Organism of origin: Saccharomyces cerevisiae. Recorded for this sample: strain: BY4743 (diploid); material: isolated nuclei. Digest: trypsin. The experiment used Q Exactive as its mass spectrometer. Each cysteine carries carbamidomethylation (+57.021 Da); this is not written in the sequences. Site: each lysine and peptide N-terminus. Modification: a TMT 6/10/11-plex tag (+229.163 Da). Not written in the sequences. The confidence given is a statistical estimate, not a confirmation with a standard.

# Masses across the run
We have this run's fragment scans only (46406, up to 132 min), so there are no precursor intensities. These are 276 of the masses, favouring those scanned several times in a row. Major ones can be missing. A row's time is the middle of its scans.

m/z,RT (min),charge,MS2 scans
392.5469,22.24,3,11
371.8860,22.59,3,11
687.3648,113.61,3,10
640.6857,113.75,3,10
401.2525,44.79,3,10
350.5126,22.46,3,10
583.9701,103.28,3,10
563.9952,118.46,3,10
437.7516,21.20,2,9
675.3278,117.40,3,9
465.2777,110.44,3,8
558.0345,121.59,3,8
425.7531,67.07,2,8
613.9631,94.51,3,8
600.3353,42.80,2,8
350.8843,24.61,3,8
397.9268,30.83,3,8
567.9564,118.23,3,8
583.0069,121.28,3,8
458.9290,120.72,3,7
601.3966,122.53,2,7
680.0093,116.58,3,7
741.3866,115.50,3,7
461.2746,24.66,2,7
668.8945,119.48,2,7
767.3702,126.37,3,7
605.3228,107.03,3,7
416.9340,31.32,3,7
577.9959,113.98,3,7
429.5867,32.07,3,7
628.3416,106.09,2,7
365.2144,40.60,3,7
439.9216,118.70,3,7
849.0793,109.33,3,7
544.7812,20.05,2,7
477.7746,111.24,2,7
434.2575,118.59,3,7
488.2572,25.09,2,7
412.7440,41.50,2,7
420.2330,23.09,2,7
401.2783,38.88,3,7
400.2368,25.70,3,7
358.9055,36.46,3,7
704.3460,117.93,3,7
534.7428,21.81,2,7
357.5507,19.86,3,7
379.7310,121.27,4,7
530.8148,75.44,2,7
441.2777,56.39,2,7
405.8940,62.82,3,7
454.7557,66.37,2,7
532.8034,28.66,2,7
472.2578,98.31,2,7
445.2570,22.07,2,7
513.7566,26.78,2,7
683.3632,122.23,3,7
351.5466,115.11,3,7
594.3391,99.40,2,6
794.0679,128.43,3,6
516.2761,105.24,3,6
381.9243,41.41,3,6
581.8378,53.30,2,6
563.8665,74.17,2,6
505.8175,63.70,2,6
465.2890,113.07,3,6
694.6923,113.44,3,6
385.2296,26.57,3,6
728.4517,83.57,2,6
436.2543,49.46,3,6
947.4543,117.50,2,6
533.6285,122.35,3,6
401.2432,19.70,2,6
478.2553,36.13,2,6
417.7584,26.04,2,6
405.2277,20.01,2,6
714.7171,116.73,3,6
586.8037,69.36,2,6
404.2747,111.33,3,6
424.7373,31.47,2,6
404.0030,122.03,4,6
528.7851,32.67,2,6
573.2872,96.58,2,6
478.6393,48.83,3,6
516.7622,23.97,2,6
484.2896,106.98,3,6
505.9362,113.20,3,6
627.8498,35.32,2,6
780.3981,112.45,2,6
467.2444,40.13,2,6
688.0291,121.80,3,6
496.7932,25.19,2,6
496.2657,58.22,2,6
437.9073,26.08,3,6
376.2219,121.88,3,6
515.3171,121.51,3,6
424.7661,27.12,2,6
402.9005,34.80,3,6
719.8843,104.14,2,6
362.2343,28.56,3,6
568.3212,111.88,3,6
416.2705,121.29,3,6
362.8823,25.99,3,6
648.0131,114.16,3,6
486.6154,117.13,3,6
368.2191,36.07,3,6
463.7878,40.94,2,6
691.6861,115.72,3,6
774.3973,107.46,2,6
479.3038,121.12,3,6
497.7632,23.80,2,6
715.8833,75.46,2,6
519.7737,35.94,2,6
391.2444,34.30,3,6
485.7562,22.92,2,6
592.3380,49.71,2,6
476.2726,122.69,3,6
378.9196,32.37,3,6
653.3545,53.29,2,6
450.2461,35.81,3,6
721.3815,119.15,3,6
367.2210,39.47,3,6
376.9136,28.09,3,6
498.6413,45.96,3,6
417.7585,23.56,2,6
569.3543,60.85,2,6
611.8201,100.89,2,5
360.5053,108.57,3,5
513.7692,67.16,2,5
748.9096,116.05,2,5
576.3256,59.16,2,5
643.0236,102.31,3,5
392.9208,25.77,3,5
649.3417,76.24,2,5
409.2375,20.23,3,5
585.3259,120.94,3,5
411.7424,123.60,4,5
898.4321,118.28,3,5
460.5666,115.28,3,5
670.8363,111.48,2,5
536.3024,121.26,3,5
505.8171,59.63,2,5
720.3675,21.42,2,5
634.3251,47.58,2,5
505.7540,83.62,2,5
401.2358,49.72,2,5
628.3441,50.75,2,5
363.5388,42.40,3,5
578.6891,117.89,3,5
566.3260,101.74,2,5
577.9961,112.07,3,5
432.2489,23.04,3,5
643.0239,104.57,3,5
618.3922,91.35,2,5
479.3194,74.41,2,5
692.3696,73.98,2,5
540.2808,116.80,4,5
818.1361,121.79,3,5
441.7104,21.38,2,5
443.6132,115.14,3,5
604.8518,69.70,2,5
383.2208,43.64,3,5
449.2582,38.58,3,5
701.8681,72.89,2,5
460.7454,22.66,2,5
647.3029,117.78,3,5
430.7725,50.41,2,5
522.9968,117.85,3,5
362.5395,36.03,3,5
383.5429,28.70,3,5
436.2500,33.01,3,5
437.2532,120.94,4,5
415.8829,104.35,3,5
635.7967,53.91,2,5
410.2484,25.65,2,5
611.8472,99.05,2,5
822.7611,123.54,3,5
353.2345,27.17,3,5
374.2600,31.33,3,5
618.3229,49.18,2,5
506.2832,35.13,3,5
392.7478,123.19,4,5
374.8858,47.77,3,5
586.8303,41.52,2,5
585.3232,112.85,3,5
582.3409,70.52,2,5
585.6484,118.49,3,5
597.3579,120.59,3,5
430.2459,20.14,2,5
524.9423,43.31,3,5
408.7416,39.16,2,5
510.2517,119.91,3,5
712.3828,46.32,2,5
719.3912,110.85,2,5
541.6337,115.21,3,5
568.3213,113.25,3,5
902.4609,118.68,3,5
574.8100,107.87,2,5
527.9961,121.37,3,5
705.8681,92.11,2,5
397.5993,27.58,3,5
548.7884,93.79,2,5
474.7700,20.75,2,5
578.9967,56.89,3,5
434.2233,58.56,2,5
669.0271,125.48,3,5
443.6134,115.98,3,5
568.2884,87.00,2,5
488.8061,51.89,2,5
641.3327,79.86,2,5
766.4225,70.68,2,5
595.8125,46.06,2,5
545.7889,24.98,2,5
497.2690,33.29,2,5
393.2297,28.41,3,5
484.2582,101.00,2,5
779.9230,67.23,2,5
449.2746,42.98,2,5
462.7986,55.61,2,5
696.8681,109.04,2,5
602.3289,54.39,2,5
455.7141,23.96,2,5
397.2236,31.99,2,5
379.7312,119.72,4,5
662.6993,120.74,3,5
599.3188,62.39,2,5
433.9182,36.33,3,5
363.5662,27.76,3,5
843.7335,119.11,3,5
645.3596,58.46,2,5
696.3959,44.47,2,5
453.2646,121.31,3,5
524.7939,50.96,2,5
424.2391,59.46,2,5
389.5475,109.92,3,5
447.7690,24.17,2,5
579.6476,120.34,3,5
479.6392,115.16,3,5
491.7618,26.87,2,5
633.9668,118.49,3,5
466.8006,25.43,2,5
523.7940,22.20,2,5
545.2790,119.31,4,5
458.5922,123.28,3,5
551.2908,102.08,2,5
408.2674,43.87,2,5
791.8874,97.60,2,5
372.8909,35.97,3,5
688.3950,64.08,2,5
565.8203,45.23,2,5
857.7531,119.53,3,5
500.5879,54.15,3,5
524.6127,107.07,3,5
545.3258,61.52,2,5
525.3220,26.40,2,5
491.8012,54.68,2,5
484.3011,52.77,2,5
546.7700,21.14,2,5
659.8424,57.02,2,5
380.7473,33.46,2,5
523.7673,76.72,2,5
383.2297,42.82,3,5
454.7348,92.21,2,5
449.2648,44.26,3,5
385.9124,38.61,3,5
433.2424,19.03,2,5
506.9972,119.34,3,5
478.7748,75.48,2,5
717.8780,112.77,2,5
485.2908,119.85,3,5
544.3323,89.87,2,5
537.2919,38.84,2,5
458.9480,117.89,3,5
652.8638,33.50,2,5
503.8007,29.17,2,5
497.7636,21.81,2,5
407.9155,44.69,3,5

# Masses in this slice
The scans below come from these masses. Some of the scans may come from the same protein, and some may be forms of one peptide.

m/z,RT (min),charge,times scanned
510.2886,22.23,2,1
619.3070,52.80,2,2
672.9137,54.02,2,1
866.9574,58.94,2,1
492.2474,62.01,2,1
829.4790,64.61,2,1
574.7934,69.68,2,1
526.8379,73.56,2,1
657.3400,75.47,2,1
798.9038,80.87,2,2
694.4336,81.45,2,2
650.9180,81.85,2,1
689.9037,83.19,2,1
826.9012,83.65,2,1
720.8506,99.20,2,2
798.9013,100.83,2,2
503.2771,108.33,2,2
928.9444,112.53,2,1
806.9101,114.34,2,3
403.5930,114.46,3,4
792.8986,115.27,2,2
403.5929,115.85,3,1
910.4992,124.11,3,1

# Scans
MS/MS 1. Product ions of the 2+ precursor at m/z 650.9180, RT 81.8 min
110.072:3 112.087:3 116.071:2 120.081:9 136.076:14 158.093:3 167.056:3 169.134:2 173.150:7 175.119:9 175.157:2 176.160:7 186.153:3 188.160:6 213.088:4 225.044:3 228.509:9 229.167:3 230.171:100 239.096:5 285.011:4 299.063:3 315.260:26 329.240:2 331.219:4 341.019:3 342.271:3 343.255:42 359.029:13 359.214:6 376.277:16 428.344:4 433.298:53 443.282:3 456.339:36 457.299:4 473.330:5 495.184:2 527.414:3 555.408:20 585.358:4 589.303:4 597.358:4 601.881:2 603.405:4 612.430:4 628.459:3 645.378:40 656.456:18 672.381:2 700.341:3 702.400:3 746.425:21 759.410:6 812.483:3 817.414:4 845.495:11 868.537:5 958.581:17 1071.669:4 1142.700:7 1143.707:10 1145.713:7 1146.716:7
Best match: ILVTPDGK
Estimated confidence: confident, 99%
Protein: Isocitrate dehydrogenase [NADP], mitochondrial (IDP1, P21954)
Matched peaks:
mz,ion
213.09,PD internal
230.17,intact tag
315.26,a_1
343.26,b_1
376.28,y_1
428.34,a_2
433.30,y_2
456.34,b_2
527.41,a_3
555.41,b_3
628.46,a_4
645.38,y_4
656.46,b_4
746.43,y_5
845.50,y_6
868.54,b_6
958.58,y_7

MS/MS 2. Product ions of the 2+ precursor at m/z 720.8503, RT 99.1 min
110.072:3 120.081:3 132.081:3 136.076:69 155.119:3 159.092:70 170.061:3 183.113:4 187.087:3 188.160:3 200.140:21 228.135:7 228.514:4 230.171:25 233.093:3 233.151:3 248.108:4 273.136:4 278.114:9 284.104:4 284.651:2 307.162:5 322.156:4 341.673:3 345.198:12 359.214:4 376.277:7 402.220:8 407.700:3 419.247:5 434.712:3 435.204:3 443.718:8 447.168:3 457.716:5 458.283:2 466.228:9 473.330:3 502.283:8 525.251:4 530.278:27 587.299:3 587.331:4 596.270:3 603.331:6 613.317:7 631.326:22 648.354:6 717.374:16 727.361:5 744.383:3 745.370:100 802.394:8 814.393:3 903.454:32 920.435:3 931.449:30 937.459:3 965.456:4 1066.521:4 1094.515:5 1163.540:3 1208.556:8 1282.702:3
Best match: DGQTNWYNIT
Estimated confidence: confident, 99%
Protein: Single-stranded DNA-binding protein RIM1, mitochondrial (RIM1, P32445)
Matched peaks:
mz,ion
136.08,immonium Y
159.09,immonium W
200.14,NI-CO internal
228.14,NI internal
230.17,intact tag
233.15,y_2
278.11,YN internal
345.20,b_1
402.22,b_2
502.28,a_3
530.28,b_3
603.33,a_4
613.32,b_4-H2O
631.33,b_4
717.37,a_5
727.36,b_5-H2O
745.37,b_5
903.45,a_6
931.45,b_6
1066.52,a_7
1094.52,b_7
1208.56,b_8

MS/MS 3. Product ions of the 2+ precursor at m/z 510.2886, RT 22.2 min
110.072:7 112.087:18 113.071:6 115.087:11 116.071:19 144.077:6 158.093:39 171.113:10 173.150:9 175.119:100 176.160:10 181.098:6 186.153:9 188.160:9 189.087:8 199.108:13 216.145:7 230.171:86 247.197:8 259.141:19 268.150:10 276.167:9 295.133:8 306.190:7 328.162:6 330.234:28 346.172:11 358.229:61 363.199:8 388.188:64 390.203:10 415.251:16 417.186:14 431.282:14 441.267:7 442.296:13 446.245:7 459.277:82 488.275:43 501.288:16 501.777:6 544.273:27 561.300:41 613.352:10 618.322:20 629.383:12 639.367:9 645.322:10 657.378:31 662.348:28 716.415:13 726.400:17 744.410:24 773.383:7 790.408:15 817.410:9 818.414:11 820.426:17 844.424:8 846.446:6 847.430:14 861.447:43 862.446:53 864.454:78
Best match: QTPTSTR
Estimated confidence: probable, 95%
Protein: Protein transport protein SBH2 (SBH2, P52871)
Matched peaks:
mz,ion
112.09,immonium R-NH3
158.09,y_1-NH3
171.11,TP-CO internal
175.12,y_1
181.10,TP-H2O internal
189.09,TS internal
199.11,TP internal
230.17,intact tag
259.14,y_2-NH3
276.17,y_2
330.23,a_1
346.17,y_3-NH3
358.23,b_1
363.20,y_3
431.28,a_2
441.27,b_2-H2O
459.28,b_2
501.29,precursor-H2O 2+
501.78,precursor-NH3 2+
544.27,y_5-NH3
561.30,y_5
629.38,a_4
639.37,b_4-H2O
645.32,y_6-NH3
657.38,b_4
662.35,y_6
716.42,a_5
726.40,b_5-H2O
744.41,b_5

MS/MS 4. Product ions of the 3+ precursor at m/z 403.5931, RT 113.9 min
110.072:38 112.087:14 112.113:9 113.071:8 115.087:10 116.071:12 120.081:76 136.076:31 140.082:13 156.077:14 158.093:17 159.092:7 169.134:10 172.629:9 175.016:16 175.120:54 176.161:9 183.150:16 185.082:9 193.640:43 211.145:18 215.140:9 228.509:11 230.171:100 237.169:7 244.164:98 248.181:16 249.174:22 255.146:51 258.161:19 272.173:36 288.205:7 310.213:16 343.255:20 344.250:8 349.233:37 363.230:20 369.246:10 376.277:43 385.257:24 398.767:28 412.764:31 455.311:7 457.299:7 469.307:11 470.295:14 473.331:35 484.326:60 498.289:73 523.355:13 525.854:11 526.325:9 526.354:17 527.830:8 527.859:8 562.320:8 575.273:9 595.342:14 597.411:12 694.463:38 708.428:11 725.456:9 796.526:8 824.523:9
Best match: REPIVIPR
Estimated confidence: confident, 99%
Protein: Isocitrate dehydrogenase [NADP], mitochondrial (IDP1, P21954)
Matched peaks:
mz,ion
112.09,immonium R-NH3
158.09,y_1-NH3
175.12,y_1
193.64,b_1 2+
230.17,intact tag
255.15,y_2-NH3
258.16,b_2 2+
272.17,y_2
310.21,PIV internal
363.23,b_4 2+
385.26,y_3
412.76,b_5 2+
469.31,b_6 2+
484.33,y_4
498.29,b_2-NH3
595.34,b_3-NH3
597.41,y_5
694.46,y_6
708.43,b_4-NH3
725.46,b_4
796.53,a_5
824.52,b_5

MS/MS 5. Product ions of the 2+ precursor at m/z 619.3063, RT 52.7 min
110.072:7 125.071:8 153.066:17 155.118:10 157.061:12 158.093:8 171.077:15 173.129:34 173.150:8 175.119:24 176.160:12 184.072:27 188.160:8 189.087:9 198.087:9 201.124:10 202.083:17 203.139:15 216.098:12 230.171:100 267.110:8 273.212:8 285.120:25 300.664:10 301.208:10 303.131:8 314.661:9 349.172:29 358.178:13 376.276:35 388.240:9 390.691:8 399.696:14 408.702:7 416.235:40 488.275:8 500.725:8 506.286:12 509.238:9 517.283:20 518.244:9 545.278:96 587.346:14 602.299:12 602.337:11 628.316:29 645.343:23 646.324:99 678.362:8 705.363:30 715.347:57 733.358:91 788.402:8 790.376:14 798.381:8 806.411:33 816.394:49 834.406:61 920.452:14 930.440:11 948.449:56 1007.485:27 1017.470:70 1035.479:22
Best match: GEETSTNSIA
Estimated confidence: confident, 99%
Protein: Isocitrate dehydrogenase [NADP], mitochondrial (IDP1, P21954) (or a close relative)
Matched peaks:
mz,ion
171.08,TS-H2O internal
173.13,SI-CO internal
184.07,NS-H2O internal
189.09,TS internal
198.09,TN-H2O internal
201.12,SI internal
202.08,NS internal
203.14,y_2
216.10,TN internal
230.17,intact tag
285.12,STN-H2O internal
303.13,STN internal
388.24,a_2
416.24,b_2
517.28,a_3
545.28,b_3
628.32,b_4-H2O
646.32,b_4
705.36,a_5
715.35,b_5-H2O
733.36,b_5
806.41,a_6
816.39,b_6-H2O
834.41,b_6
920.45,a_7
930.44,b_7-H2O
948.45,b_7
1007.49,a_8
1017.47,b_8-H2O
1035.48,b_8

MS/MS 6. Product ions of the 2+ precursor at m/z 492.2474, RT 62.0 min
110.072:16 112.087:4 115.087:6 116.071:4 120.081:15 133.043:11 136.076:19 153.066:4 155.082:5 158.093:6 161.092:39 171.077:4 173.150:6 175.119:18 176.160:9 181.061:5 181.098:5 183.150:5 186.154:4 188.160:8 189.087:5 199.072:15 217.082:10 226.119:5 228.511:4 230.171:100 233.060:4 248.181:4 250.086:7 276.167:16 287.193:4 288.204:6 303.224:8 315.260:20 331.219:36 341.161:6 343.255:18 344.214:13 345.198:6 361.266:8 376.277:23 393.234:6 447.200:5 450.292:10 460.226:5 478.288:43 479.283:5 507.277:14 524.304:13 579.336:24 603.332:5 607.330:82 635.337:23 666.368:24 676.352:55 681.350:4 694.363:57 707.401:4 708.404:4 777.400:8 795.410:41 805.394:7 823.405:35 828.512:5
Best match: TFESEAA
Estimated confidence: probable, 90%
Protein: Isocitrate dehydrogenase [NADP], mitochondrial (IDP1, P21954) (or a close relative)
Matched peaks:
mz,ion
120.08,immonium F
161.09,y_2
189.09,ES-CO internal
199.07,ES-H2O internal
217.08,ES internal
230.17,intact tag
303.22,a_1
331.22,b_1
450.29,a_2
478.29,b_2
579.34,a_3
607.33,b_3
666.37,a_4
676.35,b_4-H2O
694.36,b_4
795.41,a_5
805.39,b_5-H2O
823.41,b_5

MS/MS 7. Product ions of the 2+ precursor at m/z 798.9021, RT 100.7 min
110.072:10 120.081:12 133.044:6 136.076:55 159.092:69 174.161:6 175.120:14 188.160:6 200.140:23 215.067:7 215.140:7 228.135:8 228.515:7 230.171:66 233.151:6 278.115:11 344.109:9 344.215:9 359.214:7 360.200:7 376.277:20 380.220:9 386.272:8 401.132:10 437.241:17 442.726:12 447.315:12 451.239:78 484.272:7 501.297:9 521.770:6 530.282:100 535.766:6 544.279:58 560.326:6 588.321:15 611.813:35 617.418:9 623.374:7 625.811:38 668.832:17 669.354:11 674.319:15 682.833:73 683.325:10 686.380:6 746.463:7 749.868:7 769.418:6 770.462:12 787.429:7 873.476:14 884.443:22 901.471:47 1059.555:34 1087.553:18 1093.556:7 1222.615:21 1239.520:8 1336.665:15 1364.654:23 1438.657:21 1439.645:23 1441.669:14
Compared with scan 2, the neutral mass is about 156.10 Da heavier. The peaks in common include that scan's y_2. Shifted by that mass: scan 2's b_1 to 501.30 (b_2 here), b_3 to 686.38 (b_4 here), b_4 to 787.43 (b_5 here), b_5 to 901.47 (b_6 here), b_6 to 1087.55 (b_7 here).
Best match: RDGQTNWYNIT
Estimated confidence: confident, 99%
Protein: Single-stranded DNA-binding protein RIM1, mitochondrial (RIM1, P32445)
Matched peaks:
mz,ion
136.08,immonium Y
159.09,immonium W
200.14,NI-CO internal
215.14,y_2-H2O
228.14,NI internal
230.17,intact tag
233.15,y_2
278.12,YN internal
386.27,b_1
442.73,b_6-NH3 2+
451.24,b_6 2+
484.27,b_2-NH3
501.30,b_2
535.77,b_7-NH3 2+
544.28,b_7 2+
625.81,b_8 2+
669.35,b_4-NH3
674.32,b_9-NH3 2+
682.83,b_9 2+
686.38,b_4
769.42,b_5-H2O
787.43,b_5
873.48,a_6
884.44,b_6-NH3
901.47,b_6
1059.56,a_7
1087.55,b_7
1336.67,a_9
1364.65,b_9

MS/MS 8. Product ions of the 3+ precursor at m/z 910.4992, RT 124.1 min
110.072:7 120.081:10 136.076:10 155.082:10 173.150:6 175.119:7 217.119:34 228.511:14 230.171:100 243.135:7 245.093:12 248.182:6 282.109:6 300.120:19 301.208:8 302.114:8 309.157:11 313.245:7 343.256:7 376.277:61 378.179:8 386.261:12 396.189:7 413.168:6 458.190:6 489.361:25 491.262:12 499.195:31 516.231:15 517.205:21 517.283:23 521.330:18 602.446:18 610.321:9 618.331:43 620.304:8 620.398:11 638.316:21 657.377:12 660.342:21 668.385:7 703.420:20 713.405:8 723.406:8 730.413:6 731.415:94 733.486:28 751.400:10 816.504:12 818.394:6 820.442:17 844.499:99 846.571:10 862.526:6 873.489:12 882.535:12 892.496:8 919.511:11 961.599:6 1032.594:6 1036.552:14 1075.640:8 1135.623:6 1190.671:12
Best match: ATDTLIPGPGSLELVYKPSDPT
Estimated confidence: probable, 90%
Protein: Isocitrate dehydrogenase [NADP], mitochondrial (IDP1, P21954)
Matched peaks:
mz,ion
136.08,immonium Y
217.12,y_2
230.17,intact tag
282.11,PSD-H2O internal
300.12,PSD internal
301.21,b_1
309.16,PGPG internal
396.19,PGPGS internal
516.23,y_5
517.28,b_3
618.33,b_4
620.40,VYK internal
657.38,KPSD internal
703.42,a_5
713.41,b_5-H2O
731.42,b_5
733.49,LVYK internal
816.50,a_6
844.50,b_6
873.49,y_6
1036.55,y_7
1135.62,y_8

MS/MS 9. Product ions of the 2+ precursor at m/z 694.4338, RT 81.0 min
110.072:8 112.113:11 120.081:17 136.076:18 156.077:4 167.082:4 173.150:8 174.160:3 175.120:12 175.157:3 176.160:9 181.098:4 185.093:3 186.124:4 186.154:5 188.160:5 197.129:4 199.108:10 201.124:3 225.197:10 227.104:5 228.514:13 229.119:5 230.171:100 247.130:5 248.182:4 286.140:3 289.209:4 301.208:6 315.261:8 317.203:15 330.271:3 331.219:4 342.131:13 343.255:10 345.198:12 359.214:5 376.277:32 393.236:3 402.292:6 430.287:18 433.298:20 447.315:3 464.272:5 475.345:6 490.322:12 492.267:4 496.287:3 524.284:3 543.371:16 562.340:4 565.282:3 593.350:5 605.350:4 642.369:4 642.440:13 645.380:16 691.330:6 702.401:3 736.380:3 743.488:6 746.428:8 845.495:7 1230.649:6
Against scan 1, the neutral mass is about 87.03 Da heavier. Recurring here: scan 1's y_1, y_2, y_4, y_5 and y_6. Shifted by that mass: that scan's b_1 to 430.29 (b_2 here), b_2 to 543.37 (b_3 here), b_3 to 642.44 (b_4 here), b_4 to 743.49 (b_5 here).
Best match: SILVTPDGK
Estimated confidence: confident, 99%
Protein: Isocitrate dehydrogenase [NADP], mitochondrial (IDP1, P21954)
Matched peaks:
mz,ion
230.17,intact tag
289.21,a_1
317.20,b_1
376.28,y_1
402.29,a_2
430.29,b_2
433.30,y_2
543.37,b_3
642.44,b_4
645.38,y_4
743.49,b_5
746.43,y_5
845.50,y_6

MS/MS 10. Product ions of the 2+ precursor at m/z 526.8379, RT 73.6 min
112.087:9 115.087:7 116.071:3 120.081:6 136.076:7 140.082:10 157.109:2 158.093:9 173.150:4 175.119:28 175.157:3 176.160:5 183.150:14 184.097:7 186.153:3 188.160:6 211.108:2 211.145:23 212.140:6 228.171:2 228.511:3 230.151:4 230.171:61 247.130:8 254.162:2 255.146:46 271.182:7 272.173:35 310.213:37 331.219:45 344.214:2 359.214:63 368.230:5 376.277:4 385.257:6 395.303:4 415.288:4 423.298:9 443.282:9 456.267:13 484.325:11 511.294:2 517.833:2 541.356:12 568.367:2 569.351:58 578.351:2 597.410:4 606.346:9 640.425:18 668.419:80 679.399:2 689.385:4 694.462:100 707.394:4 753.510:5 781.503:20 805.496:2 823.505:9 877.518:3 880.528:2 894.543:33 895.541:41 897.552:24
Compared with scan 4, the neutral mass is about 156.10 Da lighter. Recurring here: scan 4's y_1, y_2, y_3, y_4, y_5 and y_6. Shifted by that mass: that scan's b_4 to 569.35 (b_3 here), b_5 to 668.42 (b_4 here).
Best match: EPIVIPR
Estimated confidence: confident, 99%
Protein: Isocitrate dehydrogenase [NADP], mitochondrial (IDP1, P21954)
Matched peaks:
mz,ion
112.09,immonium R-NH3
157.11,y_1-H2O
158.09,y_1-NH3
175.12,y_1
183.15,PI-CO internal
211.15,PI internal
230.17,intact tag
254.16,y_2-H2O
255.15,y_2-NH3
272.17,y_2
310.21,PIV internal
331.22,a_1
359.21,b_1
368.23,y_3-NH3
385.26,y_3
423.30,PIVI internal
456.27,b_2
484.33,y_4
517.83,precursor-H2O 2+
541.36,a_3
569.35,b_3
597.41,y_5
640.43,a_4
668.42,b_4
694.46,y_6
753.51,a_5
781.50,b_5

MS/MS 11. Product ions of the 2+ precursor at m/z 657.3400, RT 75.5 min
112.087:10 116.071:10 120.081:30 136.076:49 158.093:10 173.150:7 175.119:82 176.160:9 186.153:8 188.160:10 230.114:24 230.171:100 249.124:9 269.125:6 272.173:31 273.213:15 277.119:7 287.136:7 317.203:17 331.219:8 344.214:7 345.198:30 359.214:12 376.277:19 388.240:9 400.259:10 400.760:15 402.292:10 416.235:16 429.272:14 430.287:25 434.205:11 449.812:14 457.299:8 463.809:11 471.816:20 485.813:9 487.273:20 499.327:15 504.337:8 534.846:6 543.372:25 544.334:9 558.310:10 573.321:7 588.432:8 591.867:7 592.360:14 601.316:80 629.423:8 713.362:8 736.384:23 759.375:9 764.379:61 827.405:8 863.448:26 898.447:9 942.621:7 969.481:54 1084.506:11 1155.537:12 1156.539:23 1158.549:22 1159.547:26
Best match: DAANYVFER
Estimated confidence: confident, 99%
Protein: Single-stranded DNA-binding protein RIM1, mitochondrial (RIM1, P32445)
Matched peaks:
mz,ion
112.09,immonium R-NH3
120.08,immonium F
136.08,immonium Y
158.09,y_1-NH3
175.12,y_1
230.17,intact tag
249.12,FE-CO internal
277.12,FE internal
287.14,y_2-NH3
317.20,a_1
345.20,b_1
388.24,a_2
416.24,b_2
434.21,y_3-NH3
487.27,b_3
573.32,a_4
601.32,b_4
713.36,y_5
736.38,a_5
764.38,b_5
827.41,y_6
863.45,b_6
898.45,y_7
969.48,y_8

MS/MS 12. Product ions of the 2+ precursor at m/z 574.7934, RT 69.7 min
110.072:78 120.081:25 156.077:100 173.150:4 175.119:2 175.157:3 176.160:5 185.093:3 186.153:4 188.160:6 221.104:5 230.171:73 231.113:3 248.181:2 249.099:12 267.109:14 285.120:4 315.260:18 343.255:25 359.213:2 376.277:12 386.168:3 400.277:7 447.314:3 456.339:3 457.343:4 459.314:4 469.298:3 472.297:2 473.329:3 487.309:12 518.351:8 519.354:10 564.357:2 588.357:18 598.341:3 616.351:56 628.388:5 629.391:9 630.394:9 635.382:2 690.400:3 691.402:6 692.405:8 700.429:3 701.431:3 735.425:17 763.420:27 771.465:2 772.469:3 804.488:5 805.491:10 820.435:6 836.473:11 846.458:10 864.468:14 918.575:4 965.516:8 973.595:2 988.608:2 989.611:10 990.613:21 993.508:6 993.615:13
Best match: IGSEFTEH
Estimated confidence: confident, 99%
Protein: Single-stranded DNA-binding protein RIM1, mitochondrial (RIM1, P32445)
Matched peaks:
mz,ion
110.07,immonium H
120.08,immonium F
156.08,y_1
230.17,intact tag
267.11,y_2-H2O
285.12,y_2
315.26,a_1
343.26,b_1
386.17,y_3
400.28,b_2
459.31,a_3
469.30,b_3-H2O
487.31,b_3
588.36,a_4
598.34,b_4-H2O
616.35,b_4
735.43,a_5
763.42,b_5
836.47,a_6
846.46,b_6-H2O
864.47,b_6
965.52,a_7
993.51,b_7

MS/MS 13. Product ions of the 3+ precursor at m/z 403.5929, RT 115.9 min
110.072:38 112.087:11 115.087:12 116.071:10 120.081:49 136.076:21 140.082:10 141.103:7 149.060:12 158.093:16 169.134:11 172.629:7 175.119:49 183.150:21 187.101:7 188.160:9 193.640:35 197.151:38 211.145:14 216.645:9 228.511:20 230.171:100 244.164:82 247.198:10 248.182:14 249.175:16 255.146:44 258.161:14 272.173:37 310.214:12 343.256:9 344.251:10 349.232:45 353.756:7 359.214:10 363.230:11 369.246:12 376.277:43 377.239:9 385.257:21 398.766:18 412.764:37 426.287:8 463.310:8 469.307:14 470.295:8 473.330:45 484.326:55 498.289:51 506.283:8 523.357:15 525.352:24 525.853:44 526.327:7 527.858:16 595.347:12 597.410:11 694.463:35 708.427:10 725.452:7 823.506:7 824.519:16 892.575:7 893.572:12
Same precursor as scan 4, but 2 min later. Shared peaks include scan 4's b_5 2+, b_6 2+, y_1, y_2, y_3, y_4, y_5 and y_6.
Best match: REPIVIPR
Estimated confidence: confident, 99%
Protein: Isocitrate dehydrogenase [NADP], mitochondrial (IDP1, P21954)
Matched peaks:
mz,ion
112.09,immonium R-NH3
158.09,y_1-NH3
175.12,y_1
193.64,b_1 2+
230.17,intact tag
255.15,y_2-NH3
258.16,b_2 2+
272.17,y_2
310.21,PIV internal
363.23,b_4 2+
385.26,y_3
412.76,b_5 2+
469.31,b_6 2+
484.33,y_4
498.29,b_2-NH3
595.35,b_3-NH3
597.41,y_5
694.46,y_6
708.43,b_4-NH3
725.45,b_4
823.51,y_7
824.52,b_5

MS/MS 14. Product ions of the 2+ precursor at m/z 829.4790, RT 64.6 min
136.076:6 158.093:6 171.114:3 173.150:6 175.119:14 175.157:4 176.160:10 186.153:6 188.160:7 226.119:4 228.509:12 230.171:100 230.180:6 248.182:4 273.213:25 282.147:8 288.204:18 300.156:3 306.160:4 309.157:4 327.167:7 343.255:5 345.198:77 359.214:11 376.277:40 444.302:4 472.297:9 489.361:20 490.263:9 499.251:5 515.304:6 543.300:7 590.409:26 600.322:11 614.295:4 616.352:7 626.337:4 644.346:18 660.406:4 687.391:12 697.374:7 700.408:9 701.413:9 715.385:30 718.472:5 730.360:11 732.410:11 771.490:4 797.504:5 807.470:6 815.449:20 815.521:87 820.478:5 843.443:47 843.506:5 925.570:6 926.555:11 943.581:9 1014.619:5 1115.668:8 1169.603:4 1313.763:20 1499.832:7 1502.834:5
Best match: DPTTAQPQTLK
Estimated confidence: confident, 99%
Protein: Isocitrate dehydrogenase [NADP], mitochondrial (IDP1, P21954)
Matched peaks:
mz,ion
226.12,QP internal
230.17,intact tag
282.15,PTT-H2O internal
300.16,PTT internal
309.16,PQT-H2O internal
327.17,PQT internal
345.20,b_1
376.28,y_1
472.30,y_6 2+
489.36,y_2
499.25,PTTAQ internal
515.30,a_3
543.30,b_3
590.41,y_3
616.35,a_4
626.34,b_4-H2O
644.35,b_4
687.39,a_5
697.37,b_5-H2O
715.39,b_5
718.47,y_4
797.50,y_5-H2O
815.45,a_6
815.52,y_5
820.48,precursor-H2O 2+
843.44,b_6
925.57,y_6-H2O
926.56,y_6-NH3
943.58,y_6
1014.62,y_7
1115.67,y_8
1169.60,b_9
1313.76,y_10

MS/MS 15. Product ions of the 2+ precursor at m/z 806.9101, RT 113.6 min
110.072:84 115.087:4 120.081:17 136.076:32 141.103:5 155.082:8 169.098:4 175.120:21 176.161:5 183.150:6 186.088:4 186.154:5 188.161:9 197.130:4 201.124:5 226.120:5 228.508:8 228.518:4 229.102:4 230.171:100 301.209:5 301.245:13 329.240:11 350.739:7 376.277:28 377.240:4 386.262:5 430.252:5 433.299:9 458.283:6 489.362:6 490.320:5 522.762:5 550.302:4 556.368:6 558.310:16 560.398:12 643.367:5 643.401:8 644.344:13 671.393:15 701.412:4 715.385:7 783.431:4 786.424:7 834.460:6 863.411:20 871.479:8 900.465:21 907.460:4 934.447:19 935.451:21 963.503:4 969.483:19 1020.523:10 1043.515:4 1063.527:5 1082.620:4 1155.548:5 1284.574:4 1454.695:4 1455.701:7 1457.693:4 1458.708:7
Compared with scan 11, this peptide measures about 299.14 Da heavier. Shared peaks include scan 11's y_1 and y_8. Shifted by that mass: scan 11's b_1 to 644.34 (b_4 here), b_2 to 715.39 (b_5 here), b_3 to 786.42 (b_6 here), b_4 to 900.47 (b_7 here), b_5 to 1063.53 (b_8 here).
Best match: VEADAANYVFER
Estimated confidence: confident, 99%
Protein: Single-stranded DNA-binding protein RIM1, mitochondrial (RIM1, P32445)
Matched peaks:
mz,ion
120.08,immonium F
136.08,immonium Y
175.12,y_1
230.17,intact tag
301.25,a_1
329.24,b_1
458.28,b_2
550.30,y_4
644.34,b_4
715.39,b_5
786.42,b_6
900.47,b_7
969.48,y_8
1063.53,b_8
1155.55,y_10

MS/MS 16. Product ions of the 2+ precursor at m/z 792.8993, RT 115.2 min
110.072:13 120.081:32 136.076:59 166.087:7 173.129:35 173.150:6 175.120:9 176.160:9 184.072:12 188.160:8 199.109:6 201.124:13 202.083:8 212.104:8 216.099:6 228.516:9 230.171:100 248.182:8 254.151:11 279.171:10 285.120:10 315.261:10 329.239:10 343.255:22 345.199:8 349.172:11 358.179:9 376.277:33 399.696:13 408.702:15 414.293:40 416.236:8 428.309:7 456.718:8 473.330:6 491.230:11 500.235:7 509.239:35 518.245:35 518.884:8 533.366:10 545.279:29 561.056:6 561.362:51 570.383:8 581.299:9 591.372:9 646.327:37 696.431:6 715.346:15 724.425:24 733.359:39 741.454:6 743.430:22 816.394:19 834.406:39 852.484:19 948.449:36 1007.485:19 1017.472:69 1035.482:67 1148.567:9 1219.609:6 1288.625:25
Compared with scan 5, the neutral mass is about 347.19 Da heavier. Shared peaks include that scan's b_2, b_3, b_4, b_5, b_6, b_7 and b_8.
Best match: GEETSTNSIASIF
Estimated confidence: confident, 99%
Protein: Isocitrate dehydrogenase [NADP], mitochondrial (IDP1, P21954) (or a close relative)
Matched peaks:
mz,ion
120.08,immonium F
166.09,y_1
230.17,intact tag
279.17,y_2
416.24,b_2
545.28,b_3
646.33,b_4
715.35,b_5-H2O
733.36,b_5
816.39,b_6-H2O
834.41,b_6
948.45,b_7
1007.49,a_8
1017.47,b_8-H2O
1035.48,b_8
1148.57,b_9
1219.61,b_10
1288.63,b_11-H2O

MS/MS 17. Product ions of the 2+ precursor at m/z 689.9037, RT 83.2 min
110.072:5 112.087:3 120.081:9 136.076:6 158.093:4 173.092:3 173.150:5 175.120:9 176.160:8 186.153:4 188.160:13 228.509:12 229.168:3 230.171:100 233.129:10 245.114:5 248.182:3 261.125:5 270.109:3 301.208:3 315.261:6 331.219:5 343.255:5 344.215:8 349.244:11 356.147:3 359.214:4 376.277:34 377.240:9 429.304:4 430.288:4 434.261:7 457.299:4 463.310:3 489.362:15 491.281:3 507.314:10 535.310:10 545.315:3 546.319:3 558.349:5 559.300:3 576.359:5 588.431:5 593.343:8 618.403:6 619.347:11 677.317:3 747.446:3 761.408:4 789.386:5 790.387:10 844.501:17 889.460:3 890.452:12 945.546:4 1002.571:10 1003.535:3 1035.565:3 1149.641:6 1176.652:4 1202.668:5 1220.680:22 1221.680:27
Best match: FGTPEELK
Estimated confidence: confident, 99%
Protein: 1,4-alpha-glucan-branching enzyme (GLC3, P32775)
Matched peaks:
mz,ion
120.08,immonium F
230.17,intact tag
349.24,a_1
356.15,PEE internal
376.28,y_1
377.24,b_1
434.26,b_2
489.36,y_2
507.31,a_3
535.31,b_3
618.40,y_3
747.45,y_4
761.41,b_5
844.50,y_5
890.45,b_6
945.55,y_6
1002.57,y_7
1003.54,b_7

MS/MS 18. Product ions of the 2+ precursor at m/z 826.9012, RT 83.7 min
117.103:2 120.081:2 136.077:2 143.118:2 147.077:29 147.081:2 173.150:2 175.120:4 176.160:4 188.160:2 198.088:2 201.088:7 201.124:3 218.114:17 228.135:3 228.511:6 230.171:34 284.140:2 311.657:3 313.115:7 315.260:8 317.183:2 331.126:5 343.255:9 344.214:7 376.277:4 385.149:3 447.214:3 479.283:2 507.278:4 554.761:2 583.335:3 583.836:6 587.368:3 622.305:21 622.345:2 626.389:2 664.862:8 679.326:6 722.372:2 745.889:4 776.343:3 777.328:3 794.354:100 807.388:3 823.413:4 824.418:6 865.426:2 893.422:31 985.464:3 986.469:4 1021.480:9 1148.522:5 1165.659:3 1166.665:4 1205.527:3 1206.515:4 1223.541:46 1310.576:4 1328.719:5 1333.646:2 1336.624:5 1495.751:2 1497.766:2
Best match: NYDGDVQSDIVAQ
Estimated confidence: confident, 99%
Protein: Isocitrate dehydrogenase [NADP], mitochondrial (IDP1, P21954) (or a close relative)
Matched peaks:
mz,ion
136.08,immonium Y
147.08,y_1
201.09,y_2-NH3
218.11,y_2
228.14,VQ internal
230.17,intact tag
313.12,QSD-H2O internal
317.18,y_3
331.13,QSD internal
344.21,b_1
479.28,a_2
507.28,b_2
622.31,b_3
679.33,b_4
776.34,b_5-H2O
777.33,b_5-NH3
794.35,b_5
865.43,a_6
893.42,b_6
1021.48,b_7
1205.53,b_9-H2O
1206.52,b_9-NH3
1223.54,b_9
1336.62,b_10

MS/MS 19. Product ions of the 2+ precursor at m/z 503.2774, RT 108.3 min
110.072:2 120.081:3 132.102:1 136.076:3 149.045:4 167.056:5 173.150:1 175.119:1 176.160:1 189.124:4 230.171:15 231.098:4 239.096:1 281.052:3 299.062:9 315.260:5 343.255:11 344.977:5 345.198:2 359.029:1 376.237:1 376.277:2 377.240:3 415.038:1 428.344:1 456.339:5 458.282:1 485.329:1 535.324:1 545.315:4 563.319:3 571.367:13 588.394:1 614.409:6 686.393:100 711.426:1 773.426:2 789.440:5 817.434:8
Best match: LIDDMVA
Estimated confidence: probable, 90%
Protein: Isocitrate dehydrogenase [NADP], mitochondrial (IDP1, P21954) (or a close relative)
Matched peaks:
mz,ion
189.12,y_2
230.17,intact tag
315.26,a_1
343.26,b_1
428.34,a_2
456.34,b_2
571.37,b_3
686.39,b_4
789.44,a_5
817.43,b_5

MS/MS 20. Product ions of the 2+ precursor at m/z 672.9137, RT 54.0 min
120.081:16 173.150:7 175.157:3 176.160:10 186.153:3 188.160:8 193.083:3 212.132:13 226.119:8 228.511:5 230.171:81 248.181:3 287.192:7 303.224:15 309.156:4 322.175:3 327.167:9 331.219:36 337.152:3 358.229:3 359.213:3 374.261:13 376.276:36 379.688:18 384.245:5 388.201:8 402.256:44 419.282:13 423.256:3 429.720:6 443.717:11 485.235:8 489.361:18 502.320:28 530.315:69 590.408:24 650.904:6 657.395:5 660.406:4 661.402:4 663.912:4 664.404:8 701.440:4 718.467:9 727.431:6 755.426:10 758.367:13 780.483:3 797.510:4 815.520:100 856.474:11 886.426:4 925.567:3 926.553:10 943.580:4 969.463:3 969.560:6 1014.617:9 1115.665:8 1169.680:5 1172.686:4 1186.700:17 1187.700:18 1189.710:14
Compared with scan 14, the neutral mass is about 313.13 Da lighter. Shared peaks include scan 14's y_1, y_2, y_3, y_4, y_5, y_6 and y_7. Moved by the same mass: scan 14's b_4 to 331.22 (b_1 here), b_5 to 402.26 (b_2 here), b_6 to 530.32 (b_3 here), b_9 to 856.47 (b_6 here).
Best match: TAQPQTLK
Estimated confidence: confident, 99%
Protein: Isocitrate dehydrogenase [NADP], mitochondrial (IDP1, P21954)
Matched peaks:
mz,ion
226.12,QP internal
230.17,intact tag
303.22,a_1
309.16,PQT-H2O internal
327.17,PQT internal
331.22,b_1
374.26,a_2
376.28,y_1
384.25,b_2-H2O
402.26,b_2
489.36,y_2
502.32,a_3
530.32,b_3
590.41,y_3
663.91,precursor-H2O 2+
664.40,precursor-NH3 2+
701.44,y_4-NH3
718.47,y_4
727.43,a_5
755.43,b_5
797.51,y_5-H2O
815.52,y_5
856.47,b_6
925.57,y_6-H2O
926.55,y_6-NH3
943.58,y_6
969.56,b_7
1014.62,y_7

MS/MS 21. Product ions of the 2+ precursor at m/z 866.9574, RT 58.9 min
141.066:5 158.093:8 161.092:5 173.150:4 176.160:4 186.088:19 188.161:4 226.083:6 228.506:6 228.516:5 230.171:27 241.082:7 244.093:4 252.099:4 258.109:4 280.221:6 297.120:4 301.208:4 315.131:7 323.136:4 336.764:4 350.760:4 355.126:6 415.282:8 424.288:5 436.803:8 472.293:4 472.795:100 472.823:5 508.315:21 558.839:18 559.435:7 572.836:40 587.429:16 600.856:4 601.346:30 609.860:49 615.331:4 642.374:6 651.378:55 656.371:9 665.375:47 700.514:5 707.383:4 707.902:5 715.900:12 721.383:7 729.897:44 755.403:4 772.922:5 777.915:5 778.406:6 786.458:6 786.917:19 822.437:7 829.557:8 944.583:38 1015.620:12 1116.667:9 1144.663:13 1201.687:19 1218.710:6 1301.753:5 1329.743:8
Best match: KLEDAEGQENAA
Estimated confidence: confident, 99%
Protein: Single-stranded DNA-binding protein RIM1, mitochondrial (RIM1, P32445)
Matched peaks:
mz,ion
158.09,GQ-CO internal
161.09,y_2
186.09,GQ internal
226.08,EN-H2O internal
230.17,intact tag
244.09,EN internal
258.11,y_3-NH3
297.12,EGQ-H2O internal
315.13,EGQ internal
559.44,a_1
572.84,b_6 2+
587.43,b_1
601.35,b_7 2+
656.37,b_8-H2O 2+
665.38,b_8 2+
700.51,b_2
721.38,b_9-NH3 2+
729.90,b_9 2+
777.92,b_10-H2O 2+
778.41,b_10-NH3 2+
786.92,b_10 2+
822.44,b_11 2+
829.56,b_3
944.58,b_4
1015.62,b_5
1116.67,a_6
1144.66,b_6
1201.69,b_7
1301.75,a_8
1329.74,b_8

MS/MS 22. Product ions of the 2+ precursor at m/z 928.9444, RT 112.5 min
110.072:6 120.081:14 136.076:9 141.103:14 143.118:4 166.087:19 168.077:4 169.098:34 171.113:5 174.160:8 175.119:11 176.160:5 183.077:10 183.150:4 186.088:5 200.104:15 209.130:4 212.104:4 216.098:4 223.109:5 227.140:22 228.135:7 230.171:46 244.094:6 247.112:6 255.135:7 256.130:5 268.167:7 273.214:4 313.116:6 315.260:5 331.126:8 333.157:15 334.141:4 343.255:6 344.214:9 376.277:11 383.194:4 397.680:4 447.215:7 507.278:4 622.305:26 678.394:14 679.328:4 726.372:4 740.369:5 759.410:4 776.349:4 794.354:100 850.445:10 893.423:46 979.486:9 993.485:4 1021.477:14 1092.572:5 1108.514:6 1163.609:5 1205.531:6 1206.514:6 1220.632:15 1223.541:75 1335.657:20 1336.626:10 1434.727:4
Compared with scan 18, the neutral mass is about 204.09 Da heavier. The peaks in common include that scan's b_2, b_3, b_4, b_5, b_6, b_7, b_9 and b_10.
Best match: NYDGDVQSDIVAQGF
Estimated confidence: confident, 99%
Protein: Isocitrate dehydrogenase [NADP], mitochondrial (IDP1, P21954) (or a close relative)
Matched peaks:
mz,ion
120.08,immonium F
136.08,immonium Y
143.12,VA-CO internal
166.09,y_1
171.11,VA internal
186.09,QG internal
200.10,AQ internal
216.10,QS internal
223.11,y_2
228.14,VQ internal
230.17,intact tag
313.12,QSD-H2O internal
331.13,QSD internal
333.16,y_3-H2O
334.14,y_3-NH3
344.21,b_1
507.28,b_2
622.31,b_3
679.33,b_4
776.35,b_5-H2O
794.35,b_5
893.42,b_6
993.49,a_7
1021.48,b_7
1108.51,b_8
1205.53,b_9-H2O
1206.51,b_9-NH3
1223.54,b_9
1336.63,b_10

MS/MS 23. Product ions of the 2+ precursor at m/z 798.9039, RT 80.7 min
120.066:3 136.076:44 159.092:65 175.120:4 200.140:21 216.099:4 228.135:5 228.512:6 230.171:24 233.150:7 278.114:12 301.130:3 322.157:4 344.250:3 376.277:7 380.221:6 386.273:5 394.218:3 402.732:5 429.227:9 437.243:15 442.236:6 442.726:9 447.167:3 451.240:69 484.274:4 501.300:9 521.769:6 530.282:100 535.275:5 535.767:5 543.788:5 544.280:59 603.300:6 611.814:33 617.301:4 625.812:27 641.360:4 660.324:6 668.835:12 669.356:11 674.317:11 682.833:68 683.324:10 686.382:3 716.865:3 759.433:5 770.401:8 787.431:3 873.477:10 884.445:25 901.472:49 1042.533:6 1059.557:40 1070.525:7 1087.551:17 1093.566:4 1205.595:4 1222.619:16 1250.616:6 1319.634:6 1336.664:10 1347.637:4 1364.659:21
Same precursor as scan 7, but 20 min earlier. The peaks in common include scan 7's b_6, b_6 2+, b_7, b_7 2+, b_8 2+, b_9, b_9 2+ and y_2.
Best match: RDGQTNWYNIT
Estimated confidence: confident, 99%
Protein: Single-stranded DNA-binding protein RIM1, mitochondrial (RIM1, P32445)
Matched peaks:
mz,ion
120.07,y_1
136.08,immonium Y
159.09,immonium W
200.14,NI-CO internal
216.10,TN internal
228.14,NI internal
230.17,intact tag
233.15,y_2
278.11,YN internal
301.13,NW internal
386.27,b_1
394.22,b_5 2+
442.24,b_6-H2O 2+
442.73,b_6-NH3 2+
451.24,b_6 2+
484.27,b_2-NH3
501.30,b_2
535.28,b_7-H2O 2+
535.77,b_7-NH3 2+
544.28,b_7 2+
617.30,b_8-NH3 2+
625.81,b_8 2+
669.36,b_4-NH3
674.32,b_9-NH3 2+
682.83,b_9 2+
686.38,b_4
759.43,a_5
770.40,b_5-NH3
787.43,b_5
873.48,a_6
884.45,b_6-NH3
901.47,b_6
1059.56,a_7
1070.53,b_7-NH3
1087.55,b_7
1222.62,a_8
1250.62,b_8
1336.66,a_9
1347.64,b_9-NH3
1364.66,b_9

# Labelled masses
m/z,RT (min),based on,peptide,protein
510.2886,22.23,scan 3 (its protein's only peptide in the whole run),QTPTSTR,SBH2 (rests on one peptide)
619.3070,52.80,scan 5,GEETSTNSIA,IDP1 (or a close relative)
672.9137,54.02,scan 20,TAQPQTLK,IDP1
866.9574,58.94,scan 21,KLEDAEGQENAA,RIM1
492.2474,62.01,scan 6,TFESEAA,IDP1 (or a close relative)
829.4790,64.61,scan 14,DPTTAQPQTLK,IDP1
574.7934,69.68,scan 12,IGSEFTEH,RIM1
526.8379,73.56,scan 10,EPIVIPR,IDP1
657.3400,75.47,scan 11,DAANYVFER,RIM1
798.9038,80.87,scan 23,RDGQTNWYNIT,RIM1
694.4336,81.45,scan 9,SILVTPDGK,IDP1
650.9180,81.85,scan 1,ILVTPDGK,IDP1
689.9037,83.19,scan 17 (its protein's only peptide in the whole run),FGTPEELK,GLC3 (rests on one peptide)
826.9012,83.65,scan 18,NYDGDVQSDIVAQ,IDP1 (or a close relative)
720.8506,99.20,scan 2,DGQTNWYNIT,RIM1
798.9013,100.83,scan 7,RDGQTNWYNIT,RIM1
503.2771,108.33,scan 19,LIDDMVA,IDP1 (or a close relative)
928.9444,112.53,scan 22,NYDGDVQSDIVAQGF,IDP1 (or a close relative)
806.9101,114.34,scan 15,VEADAANYVFER,RIM1
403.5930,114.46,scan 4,REPIVIPR,IDP1
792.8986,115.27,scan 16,GEETSTNSIASIF,IDP1 (or a close relative)
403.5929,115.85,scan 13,REPIVIPR,IDP1
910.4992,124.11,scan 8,ATDTLIPGPGSLELVYKPSDPT,IDP1

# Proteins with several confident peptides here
- Scans 1, 4, 5, 6, 8, 9, 10, 13, 14, 16, 18, 19, 20 and 22: 13 peptides of Isocitrate dehydrogenase [NADP], mitochondrial (IDP1, P21954). These scans cover residues 125-132, 157-186, 267-273, 288-302, 310-325 and 339-351 of its 428 residues. 6 of the peptides could also come from a close relative.
- Scans 2, 7, 11, 12, 15, 21 and 23: 6 peptides of Single-stranded DNA-binding protein RIM1, mitochondrial (RIM1, P32445). These scans cover residues 28-35, 54-64, 86-97 and 121-132 of its 135 residues.